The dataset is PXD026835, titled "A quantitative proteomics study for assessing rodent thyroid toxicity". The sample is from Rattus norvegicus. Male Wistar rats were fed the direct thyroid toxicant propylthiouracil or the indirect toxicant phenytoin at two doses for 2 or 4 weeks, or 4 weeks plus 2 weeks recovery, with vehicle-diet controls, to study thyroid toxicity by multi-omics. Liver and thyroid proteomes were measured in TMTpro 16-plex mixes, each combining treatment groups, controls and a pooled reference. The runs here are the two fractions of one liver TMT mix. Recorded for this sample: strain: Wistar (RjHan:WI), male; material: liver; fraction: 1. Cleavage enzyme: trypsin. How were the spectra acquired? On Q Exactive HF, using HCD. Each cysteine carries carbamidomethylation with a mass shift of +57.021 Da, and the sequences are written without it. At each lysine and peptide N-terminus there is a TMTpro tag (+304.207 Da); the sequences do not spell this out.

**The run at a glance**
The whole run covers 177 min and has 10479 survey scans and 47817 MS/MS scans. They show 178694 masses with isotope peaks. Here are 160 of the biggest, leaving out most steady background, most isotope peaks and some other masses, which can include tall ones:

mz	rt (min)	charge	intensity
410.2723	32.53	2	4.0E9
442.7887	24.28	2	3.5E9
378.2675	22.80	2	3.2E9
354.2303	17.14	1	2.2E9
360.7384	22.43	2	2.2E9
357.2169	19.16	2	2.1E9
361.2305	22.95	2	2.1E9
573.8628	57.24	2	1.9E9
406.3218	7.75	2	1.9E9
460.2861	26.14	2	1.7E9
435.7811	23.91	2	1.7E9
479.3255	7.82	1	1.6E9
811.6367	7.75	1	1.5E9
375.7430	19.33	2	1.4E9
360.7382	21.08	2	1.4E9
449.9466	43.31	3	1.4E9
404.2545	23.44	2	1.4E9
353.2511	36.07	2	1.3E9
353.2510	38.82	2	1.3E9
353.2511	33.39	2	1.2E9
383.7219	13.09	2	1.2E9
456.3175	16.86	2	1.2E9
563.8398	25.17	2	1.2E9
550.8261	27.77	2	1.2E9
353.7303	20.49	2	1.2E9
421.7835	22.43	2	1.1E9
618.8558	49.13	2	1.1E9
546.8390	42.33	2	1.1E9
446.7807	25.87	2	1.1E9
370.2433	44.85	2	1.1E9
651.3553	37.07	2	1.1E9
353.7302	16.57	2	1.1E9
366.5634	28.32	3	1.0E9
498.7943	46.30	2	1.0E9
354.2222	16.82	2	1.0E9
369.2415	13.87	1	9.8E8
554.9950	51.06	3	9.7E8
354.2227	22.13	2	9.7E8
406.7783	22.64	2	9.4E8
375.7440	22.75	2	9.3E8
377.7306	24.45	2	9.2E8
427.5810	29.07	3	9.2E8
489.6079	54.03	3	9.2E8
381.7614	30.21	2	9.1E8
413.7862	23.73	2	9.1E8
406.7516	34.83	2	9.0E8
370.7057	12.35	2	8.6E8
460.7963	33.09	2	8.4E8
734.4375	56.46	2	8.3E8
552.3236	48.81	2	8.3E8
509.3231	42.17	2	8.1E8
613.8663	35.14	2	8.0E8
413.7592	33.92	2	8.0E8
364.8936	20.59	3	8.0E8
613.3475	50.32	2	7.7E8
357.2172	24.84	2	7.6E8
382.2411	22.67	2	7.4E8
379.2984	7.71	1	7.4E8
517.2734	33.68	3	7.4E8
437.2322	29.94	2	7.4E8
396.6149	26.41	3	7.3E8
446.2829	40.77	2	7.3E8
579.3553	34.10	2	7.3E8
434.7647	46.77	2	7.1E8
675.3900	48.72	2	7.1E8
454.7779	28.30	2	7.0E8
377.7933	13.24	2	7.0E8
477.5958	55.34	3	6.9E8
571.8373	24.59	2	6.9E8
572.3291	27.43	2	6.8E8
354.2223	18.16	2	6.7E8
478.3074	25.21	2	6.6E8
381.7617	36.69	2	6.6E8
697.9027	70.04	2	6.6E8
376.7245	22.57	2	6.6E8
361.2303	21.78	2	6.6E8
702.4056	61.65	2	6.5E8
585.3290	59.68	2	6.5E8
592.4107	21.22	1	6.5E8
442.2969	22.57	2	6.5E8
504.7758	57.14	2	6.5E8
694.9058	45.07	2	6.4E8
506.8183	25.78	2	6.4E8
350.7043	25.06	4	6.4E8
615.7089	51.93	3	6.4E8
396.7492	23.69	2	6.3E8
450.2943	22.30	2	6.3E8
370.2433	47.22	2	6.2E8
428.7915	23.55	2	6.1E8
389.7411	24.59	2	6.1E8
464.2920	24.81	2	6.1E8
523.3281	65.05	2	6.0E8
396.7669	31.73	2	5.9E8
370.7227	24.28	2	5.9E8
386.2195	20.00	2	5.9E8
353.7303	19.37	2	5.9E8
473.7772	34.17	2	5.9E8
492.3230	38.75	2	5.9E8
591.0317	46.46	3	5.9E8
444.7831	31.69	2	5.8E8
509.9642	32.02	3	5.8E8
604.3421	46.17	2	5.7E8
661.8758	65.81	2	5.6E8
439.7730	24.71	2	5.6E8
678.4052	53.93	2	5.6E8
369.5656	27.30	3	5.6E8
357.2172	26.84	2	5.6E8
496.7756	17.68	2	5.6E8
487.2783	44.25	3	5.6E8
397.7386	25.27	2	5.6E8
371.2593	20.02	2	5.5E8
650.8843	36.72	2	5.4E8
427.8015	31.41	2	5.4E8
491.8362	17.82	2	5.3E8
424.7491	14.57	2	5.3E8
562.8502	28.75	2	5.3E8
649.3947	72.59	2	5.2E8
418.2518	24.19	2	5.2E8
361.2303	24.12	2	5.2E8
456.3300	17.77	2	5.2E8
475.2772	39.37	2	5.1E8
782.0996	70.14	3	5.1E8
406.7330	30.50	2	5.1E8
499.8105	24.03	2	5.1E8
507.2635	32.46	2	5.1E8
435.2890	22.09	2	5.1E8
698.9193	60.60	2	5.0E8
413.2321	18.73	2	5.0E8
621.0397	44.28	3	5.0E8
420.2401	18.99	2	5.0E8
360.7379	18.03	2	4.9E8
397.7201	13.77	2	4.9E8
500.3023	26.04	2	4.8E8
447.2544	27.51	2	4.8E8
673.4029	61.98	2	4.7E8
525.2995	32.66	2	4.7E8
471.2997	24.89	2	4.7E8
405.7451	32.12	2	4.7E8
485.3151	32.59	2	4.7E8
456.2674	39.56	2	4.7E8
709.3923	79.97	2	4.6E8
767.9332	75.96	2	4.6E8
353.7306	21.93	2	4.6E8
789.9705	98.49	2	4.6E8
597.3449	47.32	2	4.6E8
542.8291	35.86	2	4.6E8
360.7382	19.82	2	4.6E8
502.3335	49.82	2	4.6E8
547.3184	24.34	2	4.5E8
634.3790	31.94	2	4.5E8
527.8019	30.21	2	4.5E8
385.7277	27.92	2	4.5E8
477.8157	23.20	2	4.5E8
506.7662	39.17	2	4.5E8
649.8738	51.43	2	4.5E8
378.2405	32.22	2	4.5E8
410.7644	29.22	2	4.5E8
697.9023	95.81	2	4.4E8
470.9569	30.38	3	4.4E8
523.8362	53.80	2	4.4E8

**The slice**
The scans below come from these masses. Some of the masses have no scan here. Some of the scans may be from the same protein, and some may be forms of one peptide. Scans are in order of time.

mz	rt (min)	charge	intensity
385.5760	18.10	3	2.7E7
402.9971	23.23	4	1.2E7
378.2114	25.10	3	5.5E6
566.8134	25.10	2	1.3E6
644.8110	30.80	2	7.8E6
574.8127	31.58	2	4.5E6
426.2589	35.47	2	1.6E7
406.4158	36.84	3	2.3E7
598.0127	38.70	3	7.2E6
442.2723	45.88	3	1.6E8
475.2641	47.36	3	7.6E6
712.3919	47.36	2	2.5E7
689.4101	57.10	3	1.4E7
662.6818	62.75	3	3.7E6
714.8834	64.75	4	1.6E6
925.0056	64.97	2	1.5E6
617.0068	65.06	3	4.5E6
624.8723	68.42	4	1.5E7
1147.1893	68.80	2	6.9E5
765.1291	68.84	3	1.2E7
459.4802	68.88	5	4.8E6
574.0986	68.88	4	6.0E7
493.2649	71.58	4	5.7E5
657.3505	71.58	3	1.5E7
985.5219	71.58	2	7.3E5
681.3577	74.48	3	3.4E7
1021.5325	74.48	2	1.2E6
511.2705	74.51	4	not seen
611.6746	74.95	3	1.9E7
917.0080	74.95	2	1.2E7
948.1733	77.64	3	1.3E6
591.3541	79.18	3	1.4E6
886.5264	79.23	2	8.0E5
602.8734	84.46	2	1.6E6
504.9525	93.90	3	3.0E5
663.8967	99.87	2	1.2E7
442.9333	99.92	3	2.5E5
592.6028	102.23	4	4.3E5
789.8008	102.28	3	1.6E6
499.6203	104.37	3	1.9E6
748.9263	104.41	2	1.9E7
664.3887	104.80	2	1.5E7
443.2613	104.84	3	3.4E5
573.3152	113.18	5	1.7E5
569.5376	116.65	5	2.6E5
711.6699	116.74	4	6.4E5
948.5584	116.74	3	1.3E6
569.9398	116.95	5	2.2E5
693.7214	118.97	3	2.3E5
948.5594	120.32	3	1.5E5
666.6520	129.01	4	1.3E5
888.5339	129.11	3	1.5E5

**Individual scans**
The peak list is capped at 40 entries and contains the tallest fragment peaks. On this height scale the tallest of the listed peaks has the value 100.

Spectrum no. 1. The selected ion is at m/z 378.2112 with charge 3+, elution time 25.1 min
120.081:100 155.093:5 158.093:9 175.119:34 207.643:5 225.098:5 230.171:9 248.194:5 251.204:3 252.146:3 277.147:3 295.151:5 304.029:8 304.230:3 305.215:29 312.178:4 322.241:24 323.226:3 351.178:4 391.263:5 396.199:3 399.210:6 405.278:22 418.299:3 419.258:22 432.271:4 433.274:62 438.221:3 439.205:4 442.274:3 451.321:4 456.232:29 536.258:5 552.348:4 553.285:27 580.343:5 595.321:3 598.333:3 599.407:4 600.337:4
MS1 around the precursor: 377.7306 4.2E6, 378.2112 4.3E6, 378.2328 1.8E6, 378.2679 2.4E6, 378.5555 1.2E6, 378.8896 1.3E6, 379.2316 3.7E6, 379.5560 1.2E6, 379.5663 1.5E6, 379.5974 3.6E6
Fragment matches: 120.081: Imm-F, 158.093: y1-17, 175.119: y1, 225.098: int. SH, 277.147: y5^2, 295.151: y2-17, 305.215: cleaved tag, 312.178: y2, 399.210: y3, 405.278: a1, 433.274: b1, 438.221: y4-18, 439.205: y4-17, 456.232: y4, 536.258: y5-17, 552.348: a2, 553.285: y5, 580.343: b2
Rank 1: QFPGSHR
Confidence: 0.99
Source protein: ER membrane protein complex subunit 2 (Emc2, B0BNG0)

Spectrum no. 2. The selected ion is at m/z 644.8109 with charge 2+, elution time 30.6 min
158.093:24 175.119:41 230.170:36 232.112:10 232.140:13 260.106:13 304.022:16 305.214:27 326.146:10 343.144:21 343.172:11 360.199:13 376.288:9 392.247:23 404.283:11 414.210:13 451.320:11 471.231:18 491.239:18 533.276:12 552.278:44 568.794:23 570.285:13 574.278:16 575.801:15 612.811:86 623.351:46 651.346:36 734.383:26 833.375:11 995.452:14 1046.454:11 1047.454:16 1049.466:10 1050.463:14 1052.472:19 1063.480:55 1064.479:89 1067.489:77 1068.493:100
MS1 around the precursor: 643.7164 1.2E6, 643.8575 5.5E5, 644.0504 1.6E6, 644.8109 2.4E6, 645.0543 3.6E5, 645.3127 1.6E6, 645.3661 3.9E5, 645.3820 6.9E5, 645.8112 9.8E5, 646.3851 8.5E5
Fragment matches: 158.093: y1-17, 175.119: y1, 232.140: y2, 305.214: cleaved tag, 343.172: y3-17, 360.199: y3, 392.247: b1, 491.239: y4, 552.278: b2, 574.278: y5-64, 612.811: prec-64^2, 623.351: a3, 651.346: b3, 734.383: b4-64, 833.375: y7-64
Rank 1: SCVM[Oxidation]MQGR
Confidence: 0.90
Other candidates: SCVMM[Oxidation]QGR, 0.05
Too few site-determining ions to place the modification firmly.
Source protein: Purine nucleoside phosphorylase (Pnp, P85973)

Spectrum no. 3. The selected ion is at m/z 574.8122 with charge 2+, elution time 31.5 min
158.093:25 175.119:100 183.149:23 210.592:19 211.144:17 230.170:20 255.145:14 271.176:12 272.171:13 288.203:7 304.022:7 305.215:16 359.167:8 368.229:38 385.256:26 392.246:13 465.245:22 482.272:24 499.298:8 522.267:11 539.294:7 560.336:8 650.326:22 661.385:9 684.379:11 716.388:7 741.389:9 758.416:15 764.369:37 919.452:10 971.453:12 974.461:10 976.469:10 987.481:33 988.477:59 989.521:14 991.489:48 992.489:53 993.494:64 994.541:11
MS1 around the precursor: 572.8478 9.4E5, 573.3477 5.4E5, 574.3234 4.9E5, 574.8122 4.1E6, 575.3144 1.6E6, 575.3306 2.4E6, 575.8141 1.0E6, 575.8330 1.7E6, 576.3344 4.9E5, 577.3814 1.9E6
Fragment matches: 158.093: y1-17, 175.119: y1, 271.176: y2-17, 288.203: y2, 305.215: cleaved tag, 368.229: y3-17, 385.256: y3, 465.245: b1, 482.272: y4-17, 499.298: y4, 522.267: b2, 650.326: b3, 684.379: y6, 764.369: b4
Rank 1: CGQNPLR
Confidence: 0.99
Source protein: Purine nucleoside phosphorylase (Pnp, P85973)

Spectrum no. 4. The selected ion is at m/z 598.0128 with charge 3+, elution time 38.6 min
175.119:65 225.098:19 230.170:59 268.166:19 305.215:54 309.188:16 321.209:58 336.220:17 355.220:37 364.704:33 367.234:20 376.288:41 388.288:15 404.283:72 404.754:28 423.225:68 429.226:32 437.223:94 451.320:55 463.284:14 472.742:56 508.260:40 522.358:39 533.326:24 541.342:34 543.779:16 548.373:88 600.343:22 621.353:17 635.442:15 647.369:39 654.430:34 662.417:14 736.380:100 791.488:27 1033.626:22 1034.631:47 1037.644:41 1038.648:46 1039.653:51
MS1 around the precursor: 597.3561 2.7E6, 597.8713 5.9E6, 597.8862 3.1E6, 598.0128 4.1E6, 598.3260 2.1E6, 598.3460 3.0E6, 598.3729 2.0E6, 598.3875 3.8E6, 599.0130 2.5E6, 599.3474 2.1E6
Fragment matches: 305.215: cleaved tag, 437.223: b5^2, 451.320: y1, 472.742: b6^2, 508.260: b7^2, 522.358: y2, 543.779: b8^2, 621.353: b3, 635.442: y3, 736.380: b4
Rank 1: STQDHAAAAIAK
Confidence: 0.99
Source protein: Adenosylhomocysteinase (Ahcy, P10760)

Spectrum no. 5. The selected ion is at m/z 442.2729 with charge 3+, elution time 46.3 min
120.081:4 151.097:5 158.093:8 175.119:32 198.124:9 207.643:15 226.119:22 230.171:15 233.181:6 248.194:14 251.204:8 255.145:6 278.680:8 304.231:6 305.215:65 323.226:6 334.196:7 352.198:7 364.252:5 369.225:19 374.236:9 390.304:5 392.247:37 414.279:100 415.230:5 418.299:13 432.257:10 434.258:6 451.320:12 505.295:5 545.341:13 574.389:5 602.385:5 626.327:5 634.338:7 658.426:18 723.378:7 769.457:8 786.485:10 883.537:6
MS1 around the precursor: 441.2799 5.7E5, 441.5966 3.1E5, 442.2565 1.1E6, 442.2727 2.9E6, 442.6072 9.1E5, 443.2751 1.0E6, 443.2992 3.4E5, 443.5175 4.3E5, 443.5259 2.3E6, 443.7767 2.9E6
Fragment matches: 158.093: y1-17, 175.119: y1, 305.215: cleaved tag, 334.196: b3^2, 414.279: a1, 415.230: y4-17, 432.257: y4, 545.341: y5, 658.426: y6, 769.457: y7-17, 786.485: y7, 883.537: y8
Rank 1: HPQLLSGIR
Confidence: 0.99
Source protein: Adenosylhomocysteinase (Ahcy, P10760)

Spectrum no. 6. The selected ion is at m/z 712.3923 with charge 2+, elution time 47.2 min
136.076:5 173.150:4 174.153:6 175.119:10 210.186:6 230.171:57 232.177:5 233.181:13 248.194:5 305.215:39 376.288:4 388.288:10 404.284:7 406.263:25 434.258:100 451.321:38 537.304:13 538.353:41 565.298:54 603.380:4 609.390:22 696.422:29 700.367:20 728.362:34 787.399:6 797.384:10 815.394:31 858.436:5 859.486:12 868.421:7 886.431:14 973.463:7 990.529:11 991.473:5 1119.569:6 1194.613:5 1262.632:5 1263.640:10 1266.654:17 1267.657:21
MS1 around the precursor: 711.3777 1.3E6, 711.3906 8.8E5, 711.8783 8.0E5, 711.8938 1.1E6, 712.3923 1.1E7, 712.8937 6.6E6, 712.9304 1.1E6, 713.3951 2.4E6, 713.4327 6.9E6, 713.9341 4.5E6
Fragment matches: 136.076: Imm-Y, 305.215: cleaved tag, 406.263: a1, 434.258: b1, 451.321: y1, 537.304: a2, 538.353: y2, 565.298: b2, 609.390: y3, 696.422: y4, 700.367: a3, 728.362: b3, 787.399: a4, 797.384: b4-18, 815.394: b4, 858.436: a5, 859.486: y5, 868.421: b5-18, 886.431: b5, 973.463: b6, 990.529: y6
Rank 1: EMYSASK
Confidence: 0.99
Source protein: Adenosylhomocysteinase (Ahcy, P10760)

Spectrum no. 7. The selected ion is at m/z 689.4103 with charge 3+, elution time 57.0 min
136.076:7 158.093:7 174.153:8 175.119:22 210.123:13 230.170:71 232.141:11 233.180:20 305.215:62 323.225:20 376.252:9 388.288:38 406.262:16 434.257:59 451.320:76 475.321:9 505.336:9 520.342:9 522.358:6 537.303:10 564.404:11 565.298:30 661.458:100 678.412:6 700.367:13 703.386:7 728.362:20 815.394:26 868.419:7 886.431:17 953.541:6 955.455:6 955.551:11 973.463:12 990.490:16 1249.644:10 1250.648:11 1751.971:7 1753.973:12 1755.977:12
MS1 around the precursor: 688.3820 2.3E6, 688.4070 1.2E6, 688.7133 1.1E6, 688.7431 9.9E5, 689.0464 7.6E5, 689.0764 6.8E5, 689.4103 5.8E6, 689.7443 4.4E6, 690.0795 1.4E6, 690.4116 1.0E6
Relative to scan 6, the neutral mass is about 642.44 Da heavier. The peaks in common include scan 6's b1, b2, b3, b4, b5, b6 and y1.
Fragment matches: 136.076: Imm-Y, 305.215: cleaved tag, 406.262: a1, 434.257: b1, 451.320: y1, 520.342: int. SK, 537.303: a2, 564.404: y2, 565.298: b2, 661.458: y3, 678.412: int. SASK, 700.367: a3, 703.386: b7^2, 728.362: b3, 815.394: b4, 868.419: b5-18, 886.431: b5, 955.455: b6-18, 973.463: b6
Rank 1: EMYSASKPLK
Confidence: 0.99
Source protein: Adenosylhomocysteinase (Ahcy, P10760)

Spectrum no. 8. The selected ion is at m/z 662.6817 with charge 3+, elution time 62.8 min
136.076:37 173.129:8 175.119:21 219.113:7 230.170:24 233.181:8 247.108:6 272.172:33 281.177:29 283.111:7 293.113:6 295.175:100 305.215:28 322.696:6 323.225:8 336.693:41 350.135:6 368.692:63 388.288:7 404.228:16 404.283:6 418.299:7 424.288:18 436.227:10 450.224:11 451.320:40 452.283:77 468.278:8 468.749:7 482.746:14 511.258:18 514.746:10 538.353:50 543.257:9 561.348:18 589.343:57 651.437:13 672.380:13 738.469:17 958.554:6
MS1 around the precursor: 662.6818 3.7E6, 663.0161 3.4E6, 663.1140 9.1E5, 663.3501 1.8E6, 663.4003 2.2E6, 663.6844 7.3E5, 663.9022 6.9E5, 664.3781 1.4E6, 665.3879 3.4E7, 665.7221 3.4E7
Fragment matches: 136.076: Imm-Y, 293.113: int. YE, 295.175: b2^2, 305.215: cleaved tag, 350.135: int. YEG, 368.692: b3^2, 424.288: a1, 450.224: b4^2, 451.320: y1, 452.283: b1, 514.746: b5^2, 538.353: y2, 543.257: b6^2, 561.348: a2, 589.343: b2, 651.437: y3, 672.380: b3-64, 738.469: y4, 958.554: y6
Rank 1: FHM[Oxidation]YEGYSLSK
Confidence: 0.99
Source protein: Purine nucleoside phosphorylase (Pnp, P85973)

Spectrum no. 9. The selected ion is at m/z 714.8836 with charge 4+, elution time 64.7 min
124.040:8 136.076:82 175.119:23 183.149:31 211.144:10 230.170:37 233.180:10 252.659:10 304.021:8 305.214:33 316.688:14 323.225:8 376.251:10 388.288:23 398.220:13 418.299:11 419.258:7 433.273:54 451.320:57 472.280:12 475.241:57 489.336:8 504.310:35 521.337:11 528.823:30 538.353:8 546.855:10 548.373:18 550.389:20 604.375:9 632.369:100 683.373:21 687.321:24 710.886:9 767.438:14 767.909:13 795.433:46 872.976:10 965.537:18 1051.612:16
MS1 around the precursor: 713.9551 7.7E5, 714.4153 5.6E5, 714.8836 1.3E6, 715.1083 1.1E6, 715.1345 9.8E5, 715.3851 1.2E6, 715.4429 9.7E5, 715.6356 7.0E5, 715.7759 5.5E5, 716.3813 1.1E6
Fragment matches: 136.076: Imm-Y, 175.119: y1, 183.149: int. PI-28, 211.144: int. PI, 305.214: cleaved tag, 433.273: b1, 475.241: y3, 504.310: b2, 604.375: a3, 632.369: b3, 687.321: y5, 710.886: y9^2, 767.438: a4, 767.909: y10^2, 795.433: b4, 872.976: y12^2, 965.537: b6
Rank 1: QAQYLGM[Oxidation]PINGPFKPDHYR
Confidence: 0.99
Source protein: Adenosylhomocysteinase (Ahcy, P10760)

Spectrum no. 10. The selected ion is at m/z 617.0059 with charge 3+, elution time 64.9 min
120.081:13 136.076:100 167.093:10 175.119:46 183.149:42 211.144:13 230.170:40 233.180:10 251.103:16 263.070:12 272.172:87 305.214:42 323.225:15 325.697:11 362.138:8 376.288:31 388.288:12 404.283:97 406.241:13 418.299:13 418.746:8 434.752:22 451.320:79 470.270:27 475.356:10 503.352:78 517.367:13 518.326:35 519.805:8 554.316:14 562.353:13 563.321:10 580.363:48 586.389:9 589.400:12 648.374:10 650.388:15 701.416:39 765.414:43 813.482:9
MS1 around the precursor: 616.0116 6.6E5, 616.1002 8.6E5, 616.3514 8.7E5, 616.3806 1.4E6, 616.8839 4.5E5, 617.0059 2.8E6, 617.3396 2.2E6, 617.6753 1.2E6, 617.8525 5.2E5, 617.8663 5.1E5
Fragment matches: 136.076: Imm-Y, 263.070: int. M[Oxidation]D, 305.214: cleaved tag, 362.138: int. VM[Oxidation]D, 376.288: a1, 404.283: b1, 451.320: y1, 475.356: a2, 503.352: b2, 562.353: y2-18, 580.363: y2, 586.389: b3-64, 650.388: b3, 701.416: b4-64, 765.414: b4
Rank 1: VVM[Oxidation]DYNNLEK
Confidence: 0.99
Source protein: Purine nucleoside phosphorylase (Pnp, P85973)

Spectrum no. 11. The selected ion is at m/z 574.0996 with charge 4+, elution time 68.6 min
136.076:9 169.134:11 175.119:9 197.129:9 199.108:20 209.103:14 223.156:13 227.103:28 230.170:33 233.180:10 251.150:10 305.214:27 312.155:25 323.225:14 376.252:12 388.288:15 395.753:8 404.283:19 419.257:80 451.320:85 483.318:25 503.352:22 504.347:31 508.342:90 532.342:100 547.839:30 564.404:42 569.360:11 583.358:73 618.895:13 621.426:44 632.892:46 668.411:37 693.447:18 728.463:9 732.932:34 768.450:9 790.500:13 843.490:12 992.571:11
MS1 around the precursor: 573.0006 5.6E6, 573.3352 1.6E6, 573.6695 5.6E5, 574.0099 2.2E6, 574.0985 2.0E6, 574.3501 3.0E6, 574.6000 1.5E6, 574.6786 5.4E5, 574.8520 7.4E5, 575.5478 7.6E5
Fragment matches: 209.103: int. AH, 223.156: int. HL-28, 251.150: int. HL, 305.214: cleaved tag, 451.320: y1, 483.318: b3^2, 508.342: y2, 547.839: b4^2, 583.358: b5^2, 621.426: y3, 632.892: b6^2, 668.411: b7^2, 732.932: b8^2, 768.450: b9^2
Rank 1: KLDEAVAEAHLGK
Confidence: 0.99
Source protein: Adenosylhomocysteinase (Ahcy, P10760)

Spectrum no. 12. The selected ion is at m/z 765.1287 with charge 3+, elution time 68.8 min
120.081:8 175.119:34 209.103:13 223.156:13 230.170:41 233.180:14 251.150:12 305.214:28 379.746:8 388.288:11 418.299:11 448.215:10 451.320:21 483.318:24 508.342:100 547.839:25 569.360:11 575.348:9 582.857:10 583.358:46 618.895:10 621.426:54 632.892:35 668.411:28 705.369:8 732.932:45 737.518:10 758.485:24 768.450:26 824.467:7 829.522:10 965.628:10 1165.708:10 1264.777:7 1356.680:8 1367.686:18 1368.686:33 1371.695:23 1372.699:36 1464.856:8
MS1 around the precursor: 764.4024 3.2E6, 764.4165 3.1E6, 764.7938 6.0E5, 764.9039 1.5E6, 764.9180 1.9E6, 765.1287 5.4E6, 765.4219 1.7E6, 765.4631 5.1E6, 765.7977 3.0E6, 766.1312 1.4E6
The same neutral mass as scan 11, at another charge and at about the same time. Shared peaks include that scan's b5^2, b6^2, b7^2, b8^2, b9^2, y1, y2 and y3.
Fragment matches: 209.103: int. AH, 223.156: int. HL-28, 251.150: int. HL, 305.214: cleaved tag, 379.746: y4^2, 451.320: y1, 483.318: b3^2, 508.342: y2, 547.839: b4^2, 583.358: b5^2, 621.426: y3, 632.892: b6^2, 668.411: b7^2, 732.932: b8^2, 737.518: b1, 758.485: y4, 768.450: b9^2, 829.522: y5, 965.628: b3, 1165.708: b5, 1264.777: b6, 1464.856: b8
Rank 1: KLDEAVAEAHLGK
Confidence: 0.99
Source protein: Adenosylhomocysteinase (Ahcy, P10760)

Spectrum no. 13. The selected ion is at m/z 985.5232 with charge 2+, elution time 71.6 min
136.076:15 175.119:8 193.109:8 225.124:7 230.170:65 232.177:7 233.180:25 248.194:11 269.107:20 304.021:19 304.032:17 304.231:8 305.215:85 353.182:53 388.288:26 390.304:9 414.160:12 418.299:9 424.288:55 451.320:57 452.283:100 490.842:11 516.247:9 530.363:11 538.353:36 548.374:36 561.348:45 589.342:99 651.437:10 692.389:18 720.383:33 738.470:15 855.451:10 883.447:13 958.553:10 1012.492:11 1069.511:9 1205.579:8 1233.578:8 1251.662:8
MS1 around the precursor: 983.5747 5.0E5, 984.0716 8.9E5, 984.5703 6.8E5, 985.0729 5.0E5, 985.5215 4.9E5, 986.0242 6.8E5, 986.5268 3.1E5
Against scan 8, this peptide measures about 15.99 Da lighter. Recurring here: scan 8's b1, b2, y1, y2, y3, y4 and y6.
Fragment matches: 136.076: Imm-Y, 269.107: int. HM, 305.215: cleaved tag, 424.288: a1, 451.320: y1, 452.283: b1, 538.353: y2, 561.348: a2, 589.342: b2, 651.437: y3, 692.389: a3, 720.383: b3, 738.470: y4, 855.451: a4, 883.447: b4, 958.553: y6, 1012.492: b5, 1069.511: b6
Rank 1: FHMYEGYSLSK
Confidence: 0.99
Source protein: Purine nucleoside phosphorylase (Pnp, P85973)

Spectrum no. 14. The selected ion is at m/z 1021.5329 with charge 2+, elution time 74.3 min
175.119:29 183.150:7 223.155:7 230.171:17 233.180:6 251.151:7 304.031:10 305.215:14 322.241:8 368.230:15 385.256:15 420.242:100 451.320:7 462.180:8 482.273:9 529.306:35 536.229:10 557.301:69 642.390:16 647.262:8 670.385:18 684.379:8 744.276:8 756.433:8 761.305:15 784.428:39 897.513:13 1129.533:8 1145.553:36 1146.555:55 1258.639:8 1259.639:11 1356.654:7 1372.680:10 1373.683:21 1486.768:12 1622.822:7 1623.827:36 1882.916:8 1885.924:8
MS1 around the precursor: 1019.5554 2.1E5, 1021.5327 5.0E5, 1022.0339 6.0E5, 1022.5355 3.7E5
Relative to scan 3, this peptide measures about 893.44 Da heavier. Shared peaks include scan 3's y1, y3 and y6.
Fragment matches: 175.119: y1, 223.155: int. HI-28, 251.151: int. HI, 305.215: cleaved tag, 368.230: y3-17, 385.256: y3, 420.242: b1, 462.180: int. PGFC, 482.273: y4-17, 529.306: a2, 557.301: b2, 642.390: a3, 647.262: int. PGFCGQ, 670.385: b3, 684.379: y6, 756.433: a4, 784.428: b4, 897.513: b5, 1145.553: y10, 1258.639: y11, 1259.639: y11 iso1, 1372.680: y12, 1622.822: y14
Rank 1: DHINLPGFCGQNPLR
Confidence: 0.99
Source protein: Purine nucleoside phosphorylase (Pnp, P85973)

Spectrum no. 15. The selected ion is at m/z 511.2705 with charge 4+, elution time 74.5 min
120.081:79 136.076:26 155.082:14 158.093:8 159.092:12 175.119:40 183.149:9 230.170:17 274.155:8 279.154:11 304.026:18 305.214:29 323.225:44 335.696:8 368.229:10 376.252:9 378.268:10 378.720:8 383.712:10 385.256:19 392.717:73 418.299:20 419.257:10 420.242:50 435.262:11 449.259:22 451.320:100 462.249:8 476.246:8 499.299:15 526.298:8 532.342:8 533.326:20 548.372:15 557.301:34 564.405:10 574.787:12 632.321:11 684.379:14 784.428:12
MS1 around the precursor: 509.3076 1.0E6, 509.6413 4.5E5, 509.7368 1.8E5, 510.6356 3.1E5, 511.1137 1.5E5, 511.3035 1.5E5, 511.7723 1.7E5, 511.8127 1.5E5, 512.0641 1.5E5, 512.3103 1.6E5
Same neutral mass as scan 14, in a different charge state and at about the same time. Recurring here: that scan's b1, b2, b4, y1, y3 and y6.
Fragment matches: 120.081: Imm-F, 155.082: int. PG, 158.093: y1-17, 175.119: y1, 279.154: b2^2, 305.214: cleaved tag, 335.696: b3^2, 368.229: y3-17, 383.712: b4-18^2, 385.256: y3, 392.717: b4^2, 420.242: b1, 449.259: b5^2, 499.299: y4, 526.298: b7^2, 557.301: b2, 684.379: y6, 784.428: b4
Rank 1: DHINLPGFCGQNPLR
Confidence: 0.99
Source protein: Purine nucleoside phosphorylase (Pnp, P85973)

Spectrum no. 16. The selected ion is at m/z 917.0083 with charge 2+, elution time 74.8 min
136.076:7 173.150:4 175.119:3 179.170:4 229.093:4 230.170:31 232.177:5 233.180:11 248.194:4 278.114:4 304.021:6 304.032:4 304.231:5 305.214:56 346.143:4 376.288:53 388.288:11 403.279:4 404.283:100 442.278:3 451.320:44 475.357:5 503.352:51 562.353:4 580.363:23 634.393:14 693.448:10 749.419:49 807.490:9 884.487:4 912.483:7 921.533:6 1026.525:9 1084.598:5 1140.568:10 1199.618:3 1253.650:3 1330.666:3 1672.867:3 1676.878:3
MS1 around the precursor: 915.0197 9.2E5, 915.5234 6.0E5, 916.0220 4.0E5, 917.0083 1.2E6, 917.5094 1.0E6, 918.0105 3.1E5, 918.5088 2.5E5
Compared with scan 10, this peptide measures about 15.99 Da lighter. Recurring here: scan 10's b1, b2, y1 and y2. Moved by the same mass: that scan's b3 to 634.393, b4 to 749.419.
Fragment matches: 136.076: Imm-Y, 229.093: int. NN, 278.114: int. YN, 305.214: cleaved tag, 346.143: int. VMD, 376.288: a1, 404.283: b1, 451.320: y1, 475.357: a2, 503.352: b2, 562.353: y2-18, 580.363: y2, 634.393: b3, 693.448: y3, 749.419: b4, 807.490: y4, 884.487: a5, 912.483: b5, 921.533: y5, 1026.525: b6, 1084.598: y6, 1140.568: b7, 1199.618: y7, 1253.650: b8, 1330.666: y8
Rank 1: VVMDYNNLEK
Confidence: 0.99
Source protein: Purine nucleoside phosphorylase (Pnp, P85973)

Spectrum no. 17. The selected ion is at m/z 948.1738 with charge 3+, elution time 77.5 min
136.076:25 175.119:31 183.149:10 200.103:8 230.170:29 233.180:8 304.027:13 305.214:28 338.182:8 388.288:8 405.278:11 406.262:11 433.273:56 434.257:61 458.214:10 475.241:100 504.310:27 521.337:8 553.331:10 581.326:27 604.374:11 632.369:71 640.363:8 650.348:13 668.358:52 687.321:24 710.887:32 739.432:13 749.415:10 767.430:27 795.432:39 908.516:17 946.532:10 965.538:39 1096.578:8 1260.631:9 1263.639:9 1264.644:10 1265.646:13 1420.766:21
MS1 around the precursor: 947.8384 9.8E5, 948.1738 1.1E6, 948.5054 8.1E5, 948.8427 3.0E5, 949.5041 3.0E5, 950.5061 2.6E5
Fragment matches: 136.076: Imm-Y, 175.119: y1, 200.103: int. AQ, 305.214: cleaved tag, 338.182: y2, 405.278: a1, 433.273: b1, 458.214: y3-17, 475.241: y3, 504.310: b2, 604.374: a3, 632.369: b3, 687.321: y5, 710.887: y9^2, 795.432: b4, 908.516: b5, 965.538: b6, 1096.578: b7, 1420.766: y9
Rank 1: QAQYLGMPIN[Deamidated]GPFKPDHYR selected as M+1
Confidence: 0.90
Source protein: Adenosylhomocysteinase (Ahcy, P10760)

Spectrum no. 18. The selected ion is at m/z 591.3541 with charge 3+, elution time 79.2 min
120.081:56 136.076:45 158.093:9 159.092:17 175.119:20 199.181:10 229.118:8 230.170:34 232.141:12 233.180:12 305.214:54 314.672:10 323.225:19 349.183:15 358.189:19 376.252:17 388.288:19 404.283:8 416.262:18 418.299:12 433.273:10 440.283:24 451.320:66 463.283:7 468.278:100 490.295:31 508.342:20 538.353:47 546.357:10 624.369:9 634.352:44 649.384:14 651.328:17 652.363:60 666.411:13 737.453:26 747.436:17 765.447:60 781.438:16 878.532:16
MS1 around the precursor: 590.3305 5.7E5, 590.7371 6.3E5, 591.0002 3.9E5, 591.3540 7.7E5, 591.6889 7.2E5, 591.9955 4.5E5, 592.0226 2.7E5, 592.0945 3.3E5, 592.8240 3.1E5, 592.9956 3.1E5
Fragment matches: 136.076: Imm-Y, 229.118: int. ID, 305.214: cleaved tag, 440.283: a1, 451.320: y1, 468.278: b1, 538.353: y2, 624.369: a3, 634.352: b3-18, 649.384: y3-17, 652.363: b3, 666.411: y3, 737.453: a4, 747.436: b4-18, 765.447: b4, 781.438: y4, 878.532: b5
Rank 1: YPSIIIDQSK
Confidence: 0.99
Source protein: glucuronosyltransferase (Ugt2a3, A6KU29)

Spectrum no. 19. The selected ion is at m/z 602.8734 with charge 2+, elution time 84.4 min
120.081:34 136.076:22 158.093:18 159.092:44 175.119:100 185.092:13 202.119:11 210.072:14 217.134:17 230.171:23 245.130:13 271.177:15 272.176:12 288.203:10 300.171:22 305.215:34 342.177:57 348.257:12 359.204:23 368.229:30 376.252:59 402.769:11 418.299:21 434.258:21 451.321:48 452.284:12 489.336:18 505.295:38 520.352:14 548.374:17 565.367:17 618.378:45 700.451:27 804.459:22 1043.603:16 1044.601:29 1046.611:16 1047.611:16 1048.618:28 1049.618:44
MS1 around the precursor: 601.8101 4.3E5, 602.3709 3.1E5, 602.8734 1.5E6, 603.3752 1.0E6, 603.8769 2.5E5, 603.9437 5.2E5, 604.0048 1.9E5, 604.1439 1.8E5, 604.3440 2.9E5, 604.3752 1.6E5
Fragment matches: 158.093: y1-17, 159.092: Imm-W, 175.119: y1, 271.177: y2-17, 288.203: y2, 305.215: cleaved tag, 348.257: a1, 376.252: b1, 505.295: b2, 618.378: b3, 700.451: y5, 804.459: b4
Rank 1: AEIWLIR
Confidence: 0.99
Source protein: glucuronosyltransferase (Ugt2a3, A6KU29)

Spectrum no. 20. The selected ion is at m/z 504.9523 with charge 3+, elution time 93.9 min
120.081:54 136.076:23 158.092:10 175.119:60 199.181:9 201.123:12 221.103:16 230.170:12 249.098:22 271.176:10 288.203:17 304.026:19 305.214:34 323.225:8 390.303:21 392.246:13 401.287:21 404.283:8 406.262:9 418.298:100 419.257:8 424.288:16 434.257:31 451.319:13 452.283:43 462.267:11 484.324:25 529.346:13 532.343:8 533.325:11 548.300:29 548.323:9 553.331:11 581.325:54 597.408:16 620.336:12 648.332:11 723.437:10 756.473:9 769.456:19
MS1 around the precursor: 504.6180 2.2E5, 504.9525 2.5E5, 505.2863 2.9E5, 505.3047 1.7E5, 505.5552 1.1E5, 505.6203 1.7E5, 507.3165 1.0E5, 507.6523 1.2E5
Fragment matches: 120.081: Imm-F, 158.092: y1-17, 175.119: y1, 271.176: y2-17, 288.203: y2, 305.214: cleaved tag, 401.287: y3, 424.288: a1, 452.283: b1, 484.324: y4-64, 548.323: y4, 553.331: a2, 581.325: b2, 597.408: y5-64, 769.456: y7-64
Rank 1: FEVGDIM[Oxidation]LIR
Confidence: 0.99
Source protein: Purine nucleoside phosphorylase (Pnp, P85973)

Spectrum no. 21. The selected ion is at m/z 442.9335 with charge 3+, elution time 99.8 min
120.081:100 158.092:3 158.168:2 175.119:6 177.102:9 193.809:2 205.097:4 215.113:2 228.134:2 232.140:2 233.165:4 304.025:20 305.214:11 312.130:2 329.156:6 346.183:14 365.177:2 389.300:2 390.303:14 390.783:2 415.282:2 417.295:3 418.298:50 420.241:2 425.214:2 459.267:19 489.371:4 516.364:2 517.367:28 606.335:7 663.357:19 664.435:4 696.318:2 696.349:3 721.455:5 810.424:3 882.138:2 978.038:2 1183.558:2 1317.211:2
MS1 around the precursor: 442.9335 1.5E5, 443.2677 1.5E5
Fragment matches: 120.081: Imm-F, 158.092: y1-17, 175.119: y1, 177.102: int. FG-28, 205.097: int. FG, 215.113: y2-17, 228.134: int. LN, 232.140: y2, 305.214: cleaved tag, 329.156: y3-17, 346.183: y3, 390.303: a1, 418.298: b1, 459.267: y4, 489.371: a2, 517.367: b2, 606.335: y5, 663.357: y6, 664.435: b3, 721.455: b4, 810.424: y7
Rank 1: LVFGFLNGR
Confidence: 0.99
Source protein: Purine nucleoside phosphorylase (Pnp, P85973)

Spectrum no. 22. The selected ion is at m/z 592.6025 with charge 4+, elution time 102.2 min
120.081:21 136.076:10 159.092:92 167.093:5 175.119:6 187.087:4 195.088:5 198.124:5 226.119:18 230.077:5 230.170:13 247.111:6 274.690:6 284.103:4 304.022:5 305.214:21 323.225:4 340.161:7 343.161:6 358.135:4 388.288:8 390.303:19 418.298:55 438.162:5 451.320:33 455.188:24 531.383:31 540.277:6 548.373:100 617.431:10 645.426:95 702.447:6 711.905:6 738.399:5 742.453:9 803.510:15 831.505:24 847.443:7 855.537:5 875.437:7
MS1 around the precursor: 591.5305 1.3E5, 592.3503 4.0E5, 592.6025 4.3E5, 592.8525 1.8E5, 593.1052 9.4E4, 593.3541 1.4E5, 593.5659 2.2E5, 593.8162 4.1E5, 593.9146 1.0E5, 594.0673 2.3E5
Fragment matches: 159.092: Imm-W, 167.093: int. GH-28, 195.088: int. GH, 198.124: int. PQ-28, 226.119: int. PQ, 230.077: int. ND, 274.690: y2^2, 305.214: cleaved tag, 340.161: int. PQN, 343.161: int. NDL, 358.135: int. QND, 390.303: a1, 418.298: b1, 451.320: y1, 455.188: int. PQND, 531.383: b2, 548.373: y2, 617.431: a3, 645.426: b3, 711.905: y10^2, 742.453: y4, 803.510: a4, 831.505: b4, 855.537: y5
Rank 1: ILNWIPQNDLLGHPK selected as M+1
Confidence: 0.99
Source protein: glucuronosyltransferase (Ugt2a3, A6KU29)

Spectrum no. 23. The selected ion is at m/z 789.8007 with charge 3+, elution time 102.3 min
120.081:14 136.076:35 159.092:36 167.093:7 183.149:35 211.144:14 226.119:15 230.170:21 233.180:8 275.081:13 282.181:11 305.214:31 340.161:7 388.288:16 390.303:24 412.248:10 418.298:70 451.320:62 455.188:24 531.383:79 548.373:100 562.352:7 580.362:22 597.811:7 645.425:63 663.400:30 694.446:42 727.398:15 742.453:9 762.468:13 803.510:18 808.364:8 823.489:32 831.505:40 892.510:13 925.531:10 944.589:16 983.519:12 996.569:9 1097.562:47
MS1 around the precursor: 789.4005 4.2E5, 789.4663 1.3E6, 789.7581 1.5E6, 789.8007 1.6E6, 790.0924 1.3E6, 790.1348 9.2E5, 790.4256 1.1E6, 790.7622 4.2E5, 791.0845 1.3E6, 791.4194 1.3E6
Fragment matches: 159.092: Imm-W, 183.149: int. IP-28, 211.144: int. IP, 226.119: int. PQ, 305.214: cleaved tag, 340.161: int. PQN, 390.303: a1, 418.298: b1, 451.320: y1, 455.188: int. PQND, 531.383: b2, 548.373: y2, 645.425: b3, 742.453: y4, 803.510: a4, 831.505: b4, 944.589: b5
Rank 1: ILNWIPQNDLLGHPK selected as M+1
Confidence: 0.99
Source protein: glucuronosyltransferase (Ugt2a3, A6KU29)

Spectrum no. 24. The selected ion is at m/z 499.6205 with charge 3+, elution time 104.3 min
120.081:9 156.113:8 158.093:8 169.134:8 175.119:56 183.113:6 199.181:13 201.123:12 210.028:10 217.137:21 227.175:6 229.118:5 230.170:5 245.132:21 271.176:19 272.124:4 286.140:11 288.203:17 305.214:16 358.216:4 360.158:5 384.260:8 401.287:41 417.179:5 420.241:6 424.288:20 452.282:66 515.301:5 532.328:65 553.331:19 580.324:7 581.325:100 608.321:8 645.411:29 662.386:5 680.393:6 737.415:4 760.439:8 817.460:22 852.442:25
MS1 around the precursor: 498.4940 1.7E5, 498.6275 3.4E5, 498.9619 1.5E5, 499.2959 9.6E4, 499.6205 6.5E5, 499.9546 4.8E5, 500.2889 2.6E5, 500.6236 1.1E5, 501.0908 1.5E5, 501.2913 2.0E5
Compared with scan 20, the neutral mass is about 16.00 Da lighter. Shared peaks include scan 20's b1, b2, y1, y2 and y3. Moved by the same mass: scan 20's y4 to 532.328.
Fragment matches: 120.081: Imm-F, 158.093: y1-17, 175.119: y1, 199.181: int. LI-28, 201.123: int. EV-28, 217.137: int. IM-28, 227.175: int. LI, 229.118: int. EV, 245.132: int. IM, 271.176: y2-17, 272.124: int. VGD, 286.140: int. EVG, 288.203: y2, 305.214: cleaved tag, 358.216: int. IML, 360.158: int. DIM, 384.260: y3-17, 401.287: y3, 417.179: int. GDIM, 424.288: a1, 452.282: b1, 515.301: y4-17, 532.328: y4, 553.331: a2, 581.325: b2, 645.411: y5, 662.386: b3-18, 680.393: b3, 737.415: b4, 760.439: y6, 817.460: y7, 852.442: b5
Rank 1: FEVGDIMLIR
Confidence: 0.99
Source protein: Purine nucleoside phosphorylase (Pnp, P85973)

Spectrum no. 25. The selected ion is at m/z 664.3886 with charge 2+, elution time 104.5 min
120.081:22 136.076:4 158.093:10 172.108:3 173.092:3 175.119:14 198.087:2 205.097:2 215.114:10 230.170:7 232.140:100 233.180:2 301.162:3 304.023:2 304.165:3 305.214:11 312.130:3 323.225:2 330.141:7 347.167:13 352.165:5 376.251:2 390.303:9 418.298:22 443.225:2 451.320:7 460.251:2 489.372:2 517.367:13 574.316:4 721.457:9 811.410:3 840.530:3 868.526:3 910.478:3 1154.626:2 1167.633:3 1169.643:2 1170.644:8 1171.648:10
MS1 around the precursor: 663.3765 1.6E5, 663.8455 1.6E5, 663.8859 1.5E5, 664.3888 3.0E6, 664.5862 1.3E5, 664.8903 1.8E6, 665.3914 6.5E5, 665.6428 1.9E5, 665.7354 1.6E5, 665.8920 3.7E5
Compared with scan 21, the neutral mass is about 0.98 Da heavier. Shared peaks include that scan's b1, b2, b4, y1 and y2. Moved by the same mass: that scan's y3 to 347.167, y4 to 460.251, y7 to 811.410.
Fragment matches: 120.081: Imm-F, 158.093: y1-17, 175.119: y1, 205.097: int. FG, 215.114: y2-17, 232.140: y2, 304.165: y5^2, 305.214: cleaved tag, 330.141: y3-17, 347.167: y3, 352.165: int. FGF, 390.303: a1, 418.298: b1, 443.225: y4-17, 460.251: y4, 489.372: a2, 517.367: b2, 721.457: b4, 811.410: y7, 840.530: a5, 868.526: b5, 910.478: y8
Rank 1: LVFGFLN[Deamidated]GR
Confidence: 0.99
Source protein: Purine nucleoside phosphorylase (Pnp, P85973)

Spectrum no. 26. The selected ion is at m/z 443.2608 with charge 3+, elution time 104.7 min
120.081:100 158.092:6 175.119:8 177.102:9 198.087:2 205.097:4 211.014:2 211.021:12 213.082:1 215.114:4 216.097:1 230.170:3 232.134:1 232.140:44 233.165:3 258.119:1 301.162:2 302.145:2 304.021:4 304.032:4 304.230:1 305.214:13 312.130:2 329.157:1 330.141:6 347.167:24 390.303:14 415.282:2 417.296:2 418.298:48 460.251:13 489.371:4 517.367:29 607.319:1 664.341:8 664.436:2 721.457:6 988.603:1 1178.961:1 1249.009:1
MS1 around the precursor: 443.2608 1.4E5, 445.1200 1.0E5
The same neutral mass as scan 25, at another charge and at about the same time. Recurring here: that scan's b1, b2, b4, y1, y2, y3 and y4.
Fragment matches: 120.081: Imm-F, 158.092: y1-17, 175.119: y1, 177.102: int. FG-28, 205.097: int. FG, 215.114: y2-17, 232.140: y2, 305.214: cleaved tag, 329.157: y3-18, 330.141: y3-17, 347.167: y3, 390.303: a1, 418.298: b1, 460.251: y4, 489.371: a2, 517.367: b2, 607.319: y5, 664.341: y6, 664.436: b3, 721.457: b4
Rank 1: LVFGFLN[Deamidated]GR
Confidence: 0.99
Source protein: Purine nucleoside phosphorylase (Pnp, P85973)

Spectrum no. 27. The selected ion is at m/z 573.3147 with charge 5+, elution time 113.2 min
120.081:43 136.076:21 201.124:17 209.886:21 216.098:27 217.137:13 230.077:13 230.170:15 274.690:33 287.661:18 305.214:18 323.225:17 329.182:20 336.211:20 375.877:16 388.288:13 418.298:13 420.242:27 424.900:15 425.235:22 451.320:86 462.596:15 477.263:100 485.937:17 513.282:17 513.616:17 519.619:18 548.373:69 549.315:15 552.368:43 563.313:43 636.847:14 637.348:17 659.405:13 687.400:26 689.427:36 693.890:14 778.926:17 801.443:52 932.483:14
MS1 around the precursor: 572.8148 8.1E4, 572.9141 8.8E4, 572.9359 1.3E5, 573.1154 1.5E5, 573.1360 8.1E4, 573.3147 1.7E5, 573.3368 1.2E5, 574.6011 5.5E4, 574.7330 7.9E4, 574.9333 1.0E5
Fragment matches: 230.077: int. DGG, 305.214: cleaved tag, 329.182: int. LTN, 336.211: y3-18^2, 420.242: b1, 451.320: y1, 477.263: b2, 552.368: y2, 659.405: a4, 687.400: b4, 689.427: y3, 801.443: b5, 932.483: b6
Rank 1: DGPLNMILDDGGDLTNLIHTK selected as M+2
Confidence: 0.90
Source protein: Adenosylhomocysteinase (Ahcy, P10760)

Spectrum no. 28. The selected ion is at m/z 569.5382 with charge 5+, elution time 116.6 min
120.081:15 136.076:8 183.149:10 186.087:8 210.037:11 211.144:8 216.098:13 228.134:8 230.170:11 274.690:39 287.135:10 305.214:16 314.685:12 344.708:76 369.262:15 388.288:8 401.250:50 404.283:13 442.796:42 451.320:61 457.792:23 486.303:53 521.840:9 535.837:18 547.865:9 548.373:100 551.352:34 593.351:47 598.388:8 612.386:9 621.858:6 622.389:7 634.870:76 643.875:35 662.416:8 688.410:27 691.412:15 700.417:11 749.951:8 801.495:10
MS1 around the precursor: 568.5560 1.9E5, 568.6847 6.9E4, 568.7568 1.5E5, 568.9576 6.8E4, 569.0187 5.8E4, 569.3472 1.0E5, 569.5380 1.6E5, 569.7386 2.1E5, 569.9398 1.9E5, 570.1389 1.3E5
Fragment matches: 120.081: Imm-F, 186.087: int. NA, 216.098: int. TN, 228.134: int. LN, 274.690: y2^2, 287.135: int. TNA, 305.214: cleaved tag, 344.708: b3^2, 401.250: b4^2, 404.283: b1, 451.320: y1, 457.792: b5^2, 486.303: b6^2, 535.837: b7^2, 548.373: y2, 551.352: b2, 593.351: b8^2, 634.870: b9-18^2, 643.875: b9^2, 662.416: y3, 688.410: b3, 691.412: b10-18^2, 700.417: b10^2, 749.951: b11^2, 801.495: b4
Rank 1: VFHLLGVDTLVVTNAAGGLNPK
Confidence: 0.99
Source protein: Purine nucleoside phosphorylase (Pnp, P85973)

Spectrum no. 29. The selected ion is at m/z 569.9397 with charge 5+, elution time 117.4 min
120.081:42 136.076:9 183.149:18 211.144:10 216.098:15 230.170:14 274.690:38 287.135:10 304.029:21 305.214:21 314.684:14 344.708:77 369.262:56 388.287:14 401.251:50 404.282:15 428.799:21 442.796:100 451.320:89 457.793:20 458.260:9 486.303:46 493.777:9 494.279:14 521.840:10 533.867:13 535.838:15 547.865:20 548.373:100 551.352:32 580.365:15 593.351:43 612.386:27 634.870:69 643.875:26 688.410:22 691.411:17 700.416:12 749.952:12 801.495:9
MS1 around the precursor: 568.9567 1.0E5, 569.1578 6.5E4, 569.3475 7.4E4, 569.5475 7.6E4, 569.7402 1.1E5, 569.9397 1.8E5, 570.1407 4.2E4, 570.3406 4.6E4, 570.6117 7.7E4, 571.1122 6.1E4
Fragment matches: 120.081: Imm-F, 216.098: int. TN, 274.690: y2^2, 287.135: int. TNA, 305.214: cleaved tag, 344.708: b3^2, 401.251: b4^2, 404.282: b1, 451.320: y1, 457.793: b5^2, 486.303: b6^2, 535.838: b7^2, 548.373: y2, 551.352: b2, 593.351: b8^2, 634.870: b9-18^2, 643.875: b9^2, 688.410: b3, 691.411: b10-18^2, 700.416: b10^2, 749.952: b11^2, 801.495: b4
Rank 1: VFHLLGVDTLVVTNAAGGLNPK selected as M+2
Confidence: 0.95
Source protein: Purine nucleoside phosphorylase (Pnp, P85973)

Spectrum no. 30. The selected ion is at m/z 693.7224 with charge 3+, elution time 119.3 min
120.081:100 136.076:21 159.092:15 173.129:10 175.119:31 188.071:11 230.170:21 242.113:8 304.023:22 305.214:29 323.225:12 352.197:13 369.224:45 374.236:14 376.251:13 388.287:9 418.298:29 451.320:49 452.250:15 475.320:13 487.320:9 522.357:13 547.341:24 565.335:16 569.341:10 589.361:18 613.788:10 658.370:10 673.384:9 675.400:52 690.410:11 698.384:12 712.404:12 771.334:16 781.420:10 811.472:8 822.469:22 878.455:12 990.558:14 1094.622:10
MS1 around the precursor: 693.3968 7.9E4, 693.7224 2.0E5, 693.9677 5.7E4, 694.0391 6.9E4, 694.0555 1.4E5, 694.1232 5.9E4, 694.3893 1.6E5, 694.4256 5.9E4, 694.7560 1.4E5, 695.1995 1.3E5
Fragment matches: 120.081: Imm-F, 175.119: y1, 305.214: cleaved tag, 352.197: y3-17, 369.224: y3, 418.298: b1, 547.341: b2, 569.341: y5, 658.370: b3-17, 675.400: b3, 698.384: y6, 781.420: y7-64, 822.469: b4, 990.558: b6-18, 1094.622: y10-64
Rank 1: LEQFVSILM[Oxidation]ESIPPR
Confidence: 0.99
Source protein: Purine nucleoside phosphorylase (Pnp, P85973)

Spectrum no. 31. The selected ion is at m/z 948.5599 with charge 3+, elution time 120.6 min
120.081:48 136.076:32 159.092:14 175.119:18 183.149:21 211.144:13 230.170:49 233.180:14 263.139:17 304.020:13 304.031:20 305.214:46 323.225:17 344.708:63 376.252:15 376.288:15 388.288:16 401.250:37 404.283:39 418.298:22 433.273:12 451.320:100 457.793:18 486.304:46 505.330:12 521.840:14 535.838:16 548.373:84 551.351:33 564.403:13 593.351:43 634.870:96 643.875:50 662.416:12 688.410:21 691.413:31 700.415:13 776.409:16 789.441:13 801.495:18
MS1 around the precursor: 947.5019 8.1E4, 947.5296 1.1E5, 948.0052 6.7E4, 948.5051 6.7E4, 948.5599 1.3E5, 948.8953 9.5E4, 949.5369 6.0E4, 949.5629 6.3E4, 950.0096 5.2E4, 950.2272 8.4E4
The same neutral mass as scan 28, in a different charge state, but 4 min later. Recurring here: that scan's b6^2, b7^2, b8^2, b9^2, b10^2, y1, y2 and y3.
Fragment matches: 120.081: Imm-F, 305.214: cleaved tag, 344.708: b3^2, 376.288: a1, 401.250: b4^2, 404.283: b1, 451.320: y1, 457.793: b5^2, 486.304: b6^2, 535.838: b7^2, 548.373: y2, 551.351: b2, 593.351: b8^2, 634.870: b9-18^2, 643.875: b9^2, 662.416: y3, 688.410: b3, 691.413: b10-18^2, 700.415: b10^2, 801.495: b4
Rank 1: VFHLLGVDTLVVTNAAGGLNPK
Confidence: 0.99
Source protein: Purine nucleoside phosphorylase (Pnp, P85973)

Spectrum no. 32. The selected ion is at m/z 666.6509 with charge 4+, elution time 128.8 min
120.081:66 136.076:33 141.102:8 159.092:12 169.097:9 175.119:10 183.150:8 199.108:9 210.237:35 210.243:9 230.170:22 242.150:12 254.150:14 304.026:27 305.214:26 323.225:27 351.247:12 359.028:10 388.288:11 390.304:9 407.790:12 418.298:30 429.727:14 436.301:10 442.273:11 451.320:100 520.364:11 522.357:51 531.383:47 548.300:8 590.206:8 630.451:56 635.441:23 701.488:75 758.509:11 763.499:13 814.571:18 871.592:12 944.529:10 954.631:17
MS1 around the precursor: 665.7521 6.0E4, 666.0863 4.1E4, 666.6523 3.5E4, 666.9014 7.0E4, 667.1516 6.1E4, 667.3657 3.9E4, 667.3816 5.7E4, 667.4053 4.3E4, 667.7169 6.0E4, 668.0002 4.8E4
Fragment matches: 242.150: int. IQ, 305.214: cleaved tag, 390.304: a1, 418.298: b1, 451.320: y1, 522.357: y2, 531.383: b2, 630.451: b3, 635.441: y3, 701.488: b4, 763.499: y4, 814.571: b5, 871.592: b6, 954.631: b7-18
Rank 1: LLVALGTLISDDSNAIQLAK
Confidence: 0.99
Source protein: Phospholipase A-2-activating protein (Plaa, P54319)

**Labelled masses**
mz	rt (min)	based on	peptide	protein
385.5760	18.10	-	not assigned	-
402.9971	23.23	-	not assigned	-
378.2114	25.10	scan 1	QFPGSHR	Emc2
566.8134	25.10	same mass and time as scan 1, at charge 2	QFPGSHR	Emc2
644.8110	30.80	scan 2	SCVM[Oxidation]MQGR (site uncertain)	Pnp
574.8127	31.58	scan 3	CGQNPLR	Pnp
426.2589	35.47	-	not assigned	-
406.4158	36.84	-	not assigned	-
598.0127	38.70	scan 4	STQDHAAAAIAK	Ahcy
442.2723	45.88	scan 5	HPQLLSGIR	Ahcy
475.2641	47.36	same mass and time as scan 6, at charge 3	EMYSASK	Ahcy
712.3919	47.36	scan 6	EMYSASK	Ahcy
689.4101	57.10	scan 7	EMYSASKPLK	Ahcy
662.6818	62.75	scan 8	FHM[Oxidation]YEGYSLSK	Pnp
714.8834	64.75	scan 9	QAQYLGM[Oxidation]PINGPFKPDHYR	Ahcy
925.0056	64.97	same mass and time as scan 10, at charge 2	VVM[Oxidation]DYNNLEK	Pnp
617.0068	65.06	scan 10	VVM[Oxidation]DYNNLEK	Pnp
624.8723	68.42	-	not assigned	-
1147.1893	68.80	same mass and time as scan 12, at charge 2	KLDEAVAEAHLGK	Ahcy
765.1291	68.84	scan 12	KLDEAVAEAHLGK	Ahcy
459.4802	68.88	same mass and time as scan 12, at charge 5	KLDEAVAEAHLGK	Ahcy
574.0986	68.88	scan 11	KLDEAVAEAHLGK	Ahcy
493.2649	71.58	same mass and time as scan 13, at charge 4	FHMYEGYSLSK	Pnp
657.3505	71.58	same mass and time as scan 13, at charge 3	FHMYEGYSLSK	Pnp
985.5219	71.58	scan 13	FHMYEGYSLSK	Pnp
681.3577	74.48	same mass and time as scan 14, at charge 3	DHINLPGFCGQNPLR	Pnp
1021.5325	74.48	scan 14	DHINLPGFCGQNPLR	Pnp
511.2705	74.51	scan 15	DHINLPGFCGQNPLR	Pnp
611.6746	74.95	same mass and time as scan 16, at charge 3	VVMDYNNLEK	Pnp
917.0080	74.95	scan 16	VVMDYNNLEK	Pnp
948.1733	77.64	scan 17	QAQYLGMPIN[Deamidated]GPFKPDHYR selected as M+1	Ahcy
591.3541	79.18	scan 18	YPSIIIDQSK	Ugt2a3
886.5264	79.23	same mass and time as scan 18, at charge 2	YPSIIIDQSK	Ugt2a3
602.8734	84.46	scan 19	AEIWLIR	Ugt2a3
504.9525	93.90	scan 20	FEVGDIM[Oxidation]LIR	Pnp
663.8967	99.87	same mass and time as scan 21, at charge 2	LVFGFLNGR	Pnp
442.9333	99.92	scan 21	LVFGFLNGR	Pnp
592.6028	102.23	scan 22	ILNWIPQNDLLGHPK selected as M+1	Ugt2a3
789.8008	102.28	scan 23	ILNWIPQNDLLGHPK selected as M+1	Ugt2a3
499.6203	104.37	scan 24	FEVGDIMLIR	Pnp
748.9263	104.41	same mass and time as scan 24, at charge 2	FEVGDIMLIR	Pnp
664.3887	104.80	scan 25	LVFGFLN[Deamidated]GR	Pnp
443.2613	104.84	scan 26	LVFGFLN[Deamidated]GR	Pnp
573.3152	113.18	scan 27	DGPLNMILDDGGDLTNLIHTK selected as M+2	Ahcy
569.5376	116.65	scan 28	VFHLLGVDTLVVTNAAGGLNPK	Pnp
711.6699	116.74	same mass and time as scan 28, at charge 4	VFHLLGVDTLVVTNAAGGLNPK	Pnp
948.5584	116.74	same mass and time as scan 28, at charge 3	VFHLLGVDTLVVTNAAGGLNPK	Pnp
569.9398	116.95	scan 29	VFHLLGVDTLVVTNAAGGLNPK selected as M+2	Pnp
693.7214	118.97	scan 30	LEQFVSILM[Oxidation]ESIPPR	Pnp
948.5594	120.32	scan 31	VFHLLGVDTLVVTNAAGGLNPK	Pnp
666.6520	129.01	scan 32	LLVALGTLISDDSNAIQLAK	Plaa
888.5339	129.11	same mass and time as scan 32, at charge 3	LLVALGTLISDDSNAIQLAK	Plaa

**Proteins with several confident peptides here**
- Scans 2, 3, 8, 10, 13, 14, 15, 16, 20, 21, 24, 25, 26, 28, 29, 30 and 31: 9 peptides of Purine nucleoside phosphorylase (Pnp, P85973). These scans cover residues 68-95, 102-148, 245-254 and 271-285 of its 289 residues.
- Scans 4, 5, 6, 7, 9, 11, 12, 17 and 27: 7 peptides of Adenosylhomocysteinase (Ahcy, P10760). These scans cover residues 37-46, 83-94, 122-151, 389-401 and 413-431 of its 432 residues.
- Scans 18, 19, 22 and 23: 3 peptides of glucuronosyltransferase (Ugt2a3, A6KU29). These scans cover residues 65-74, 260-266 and 360-374 of its 541 residues.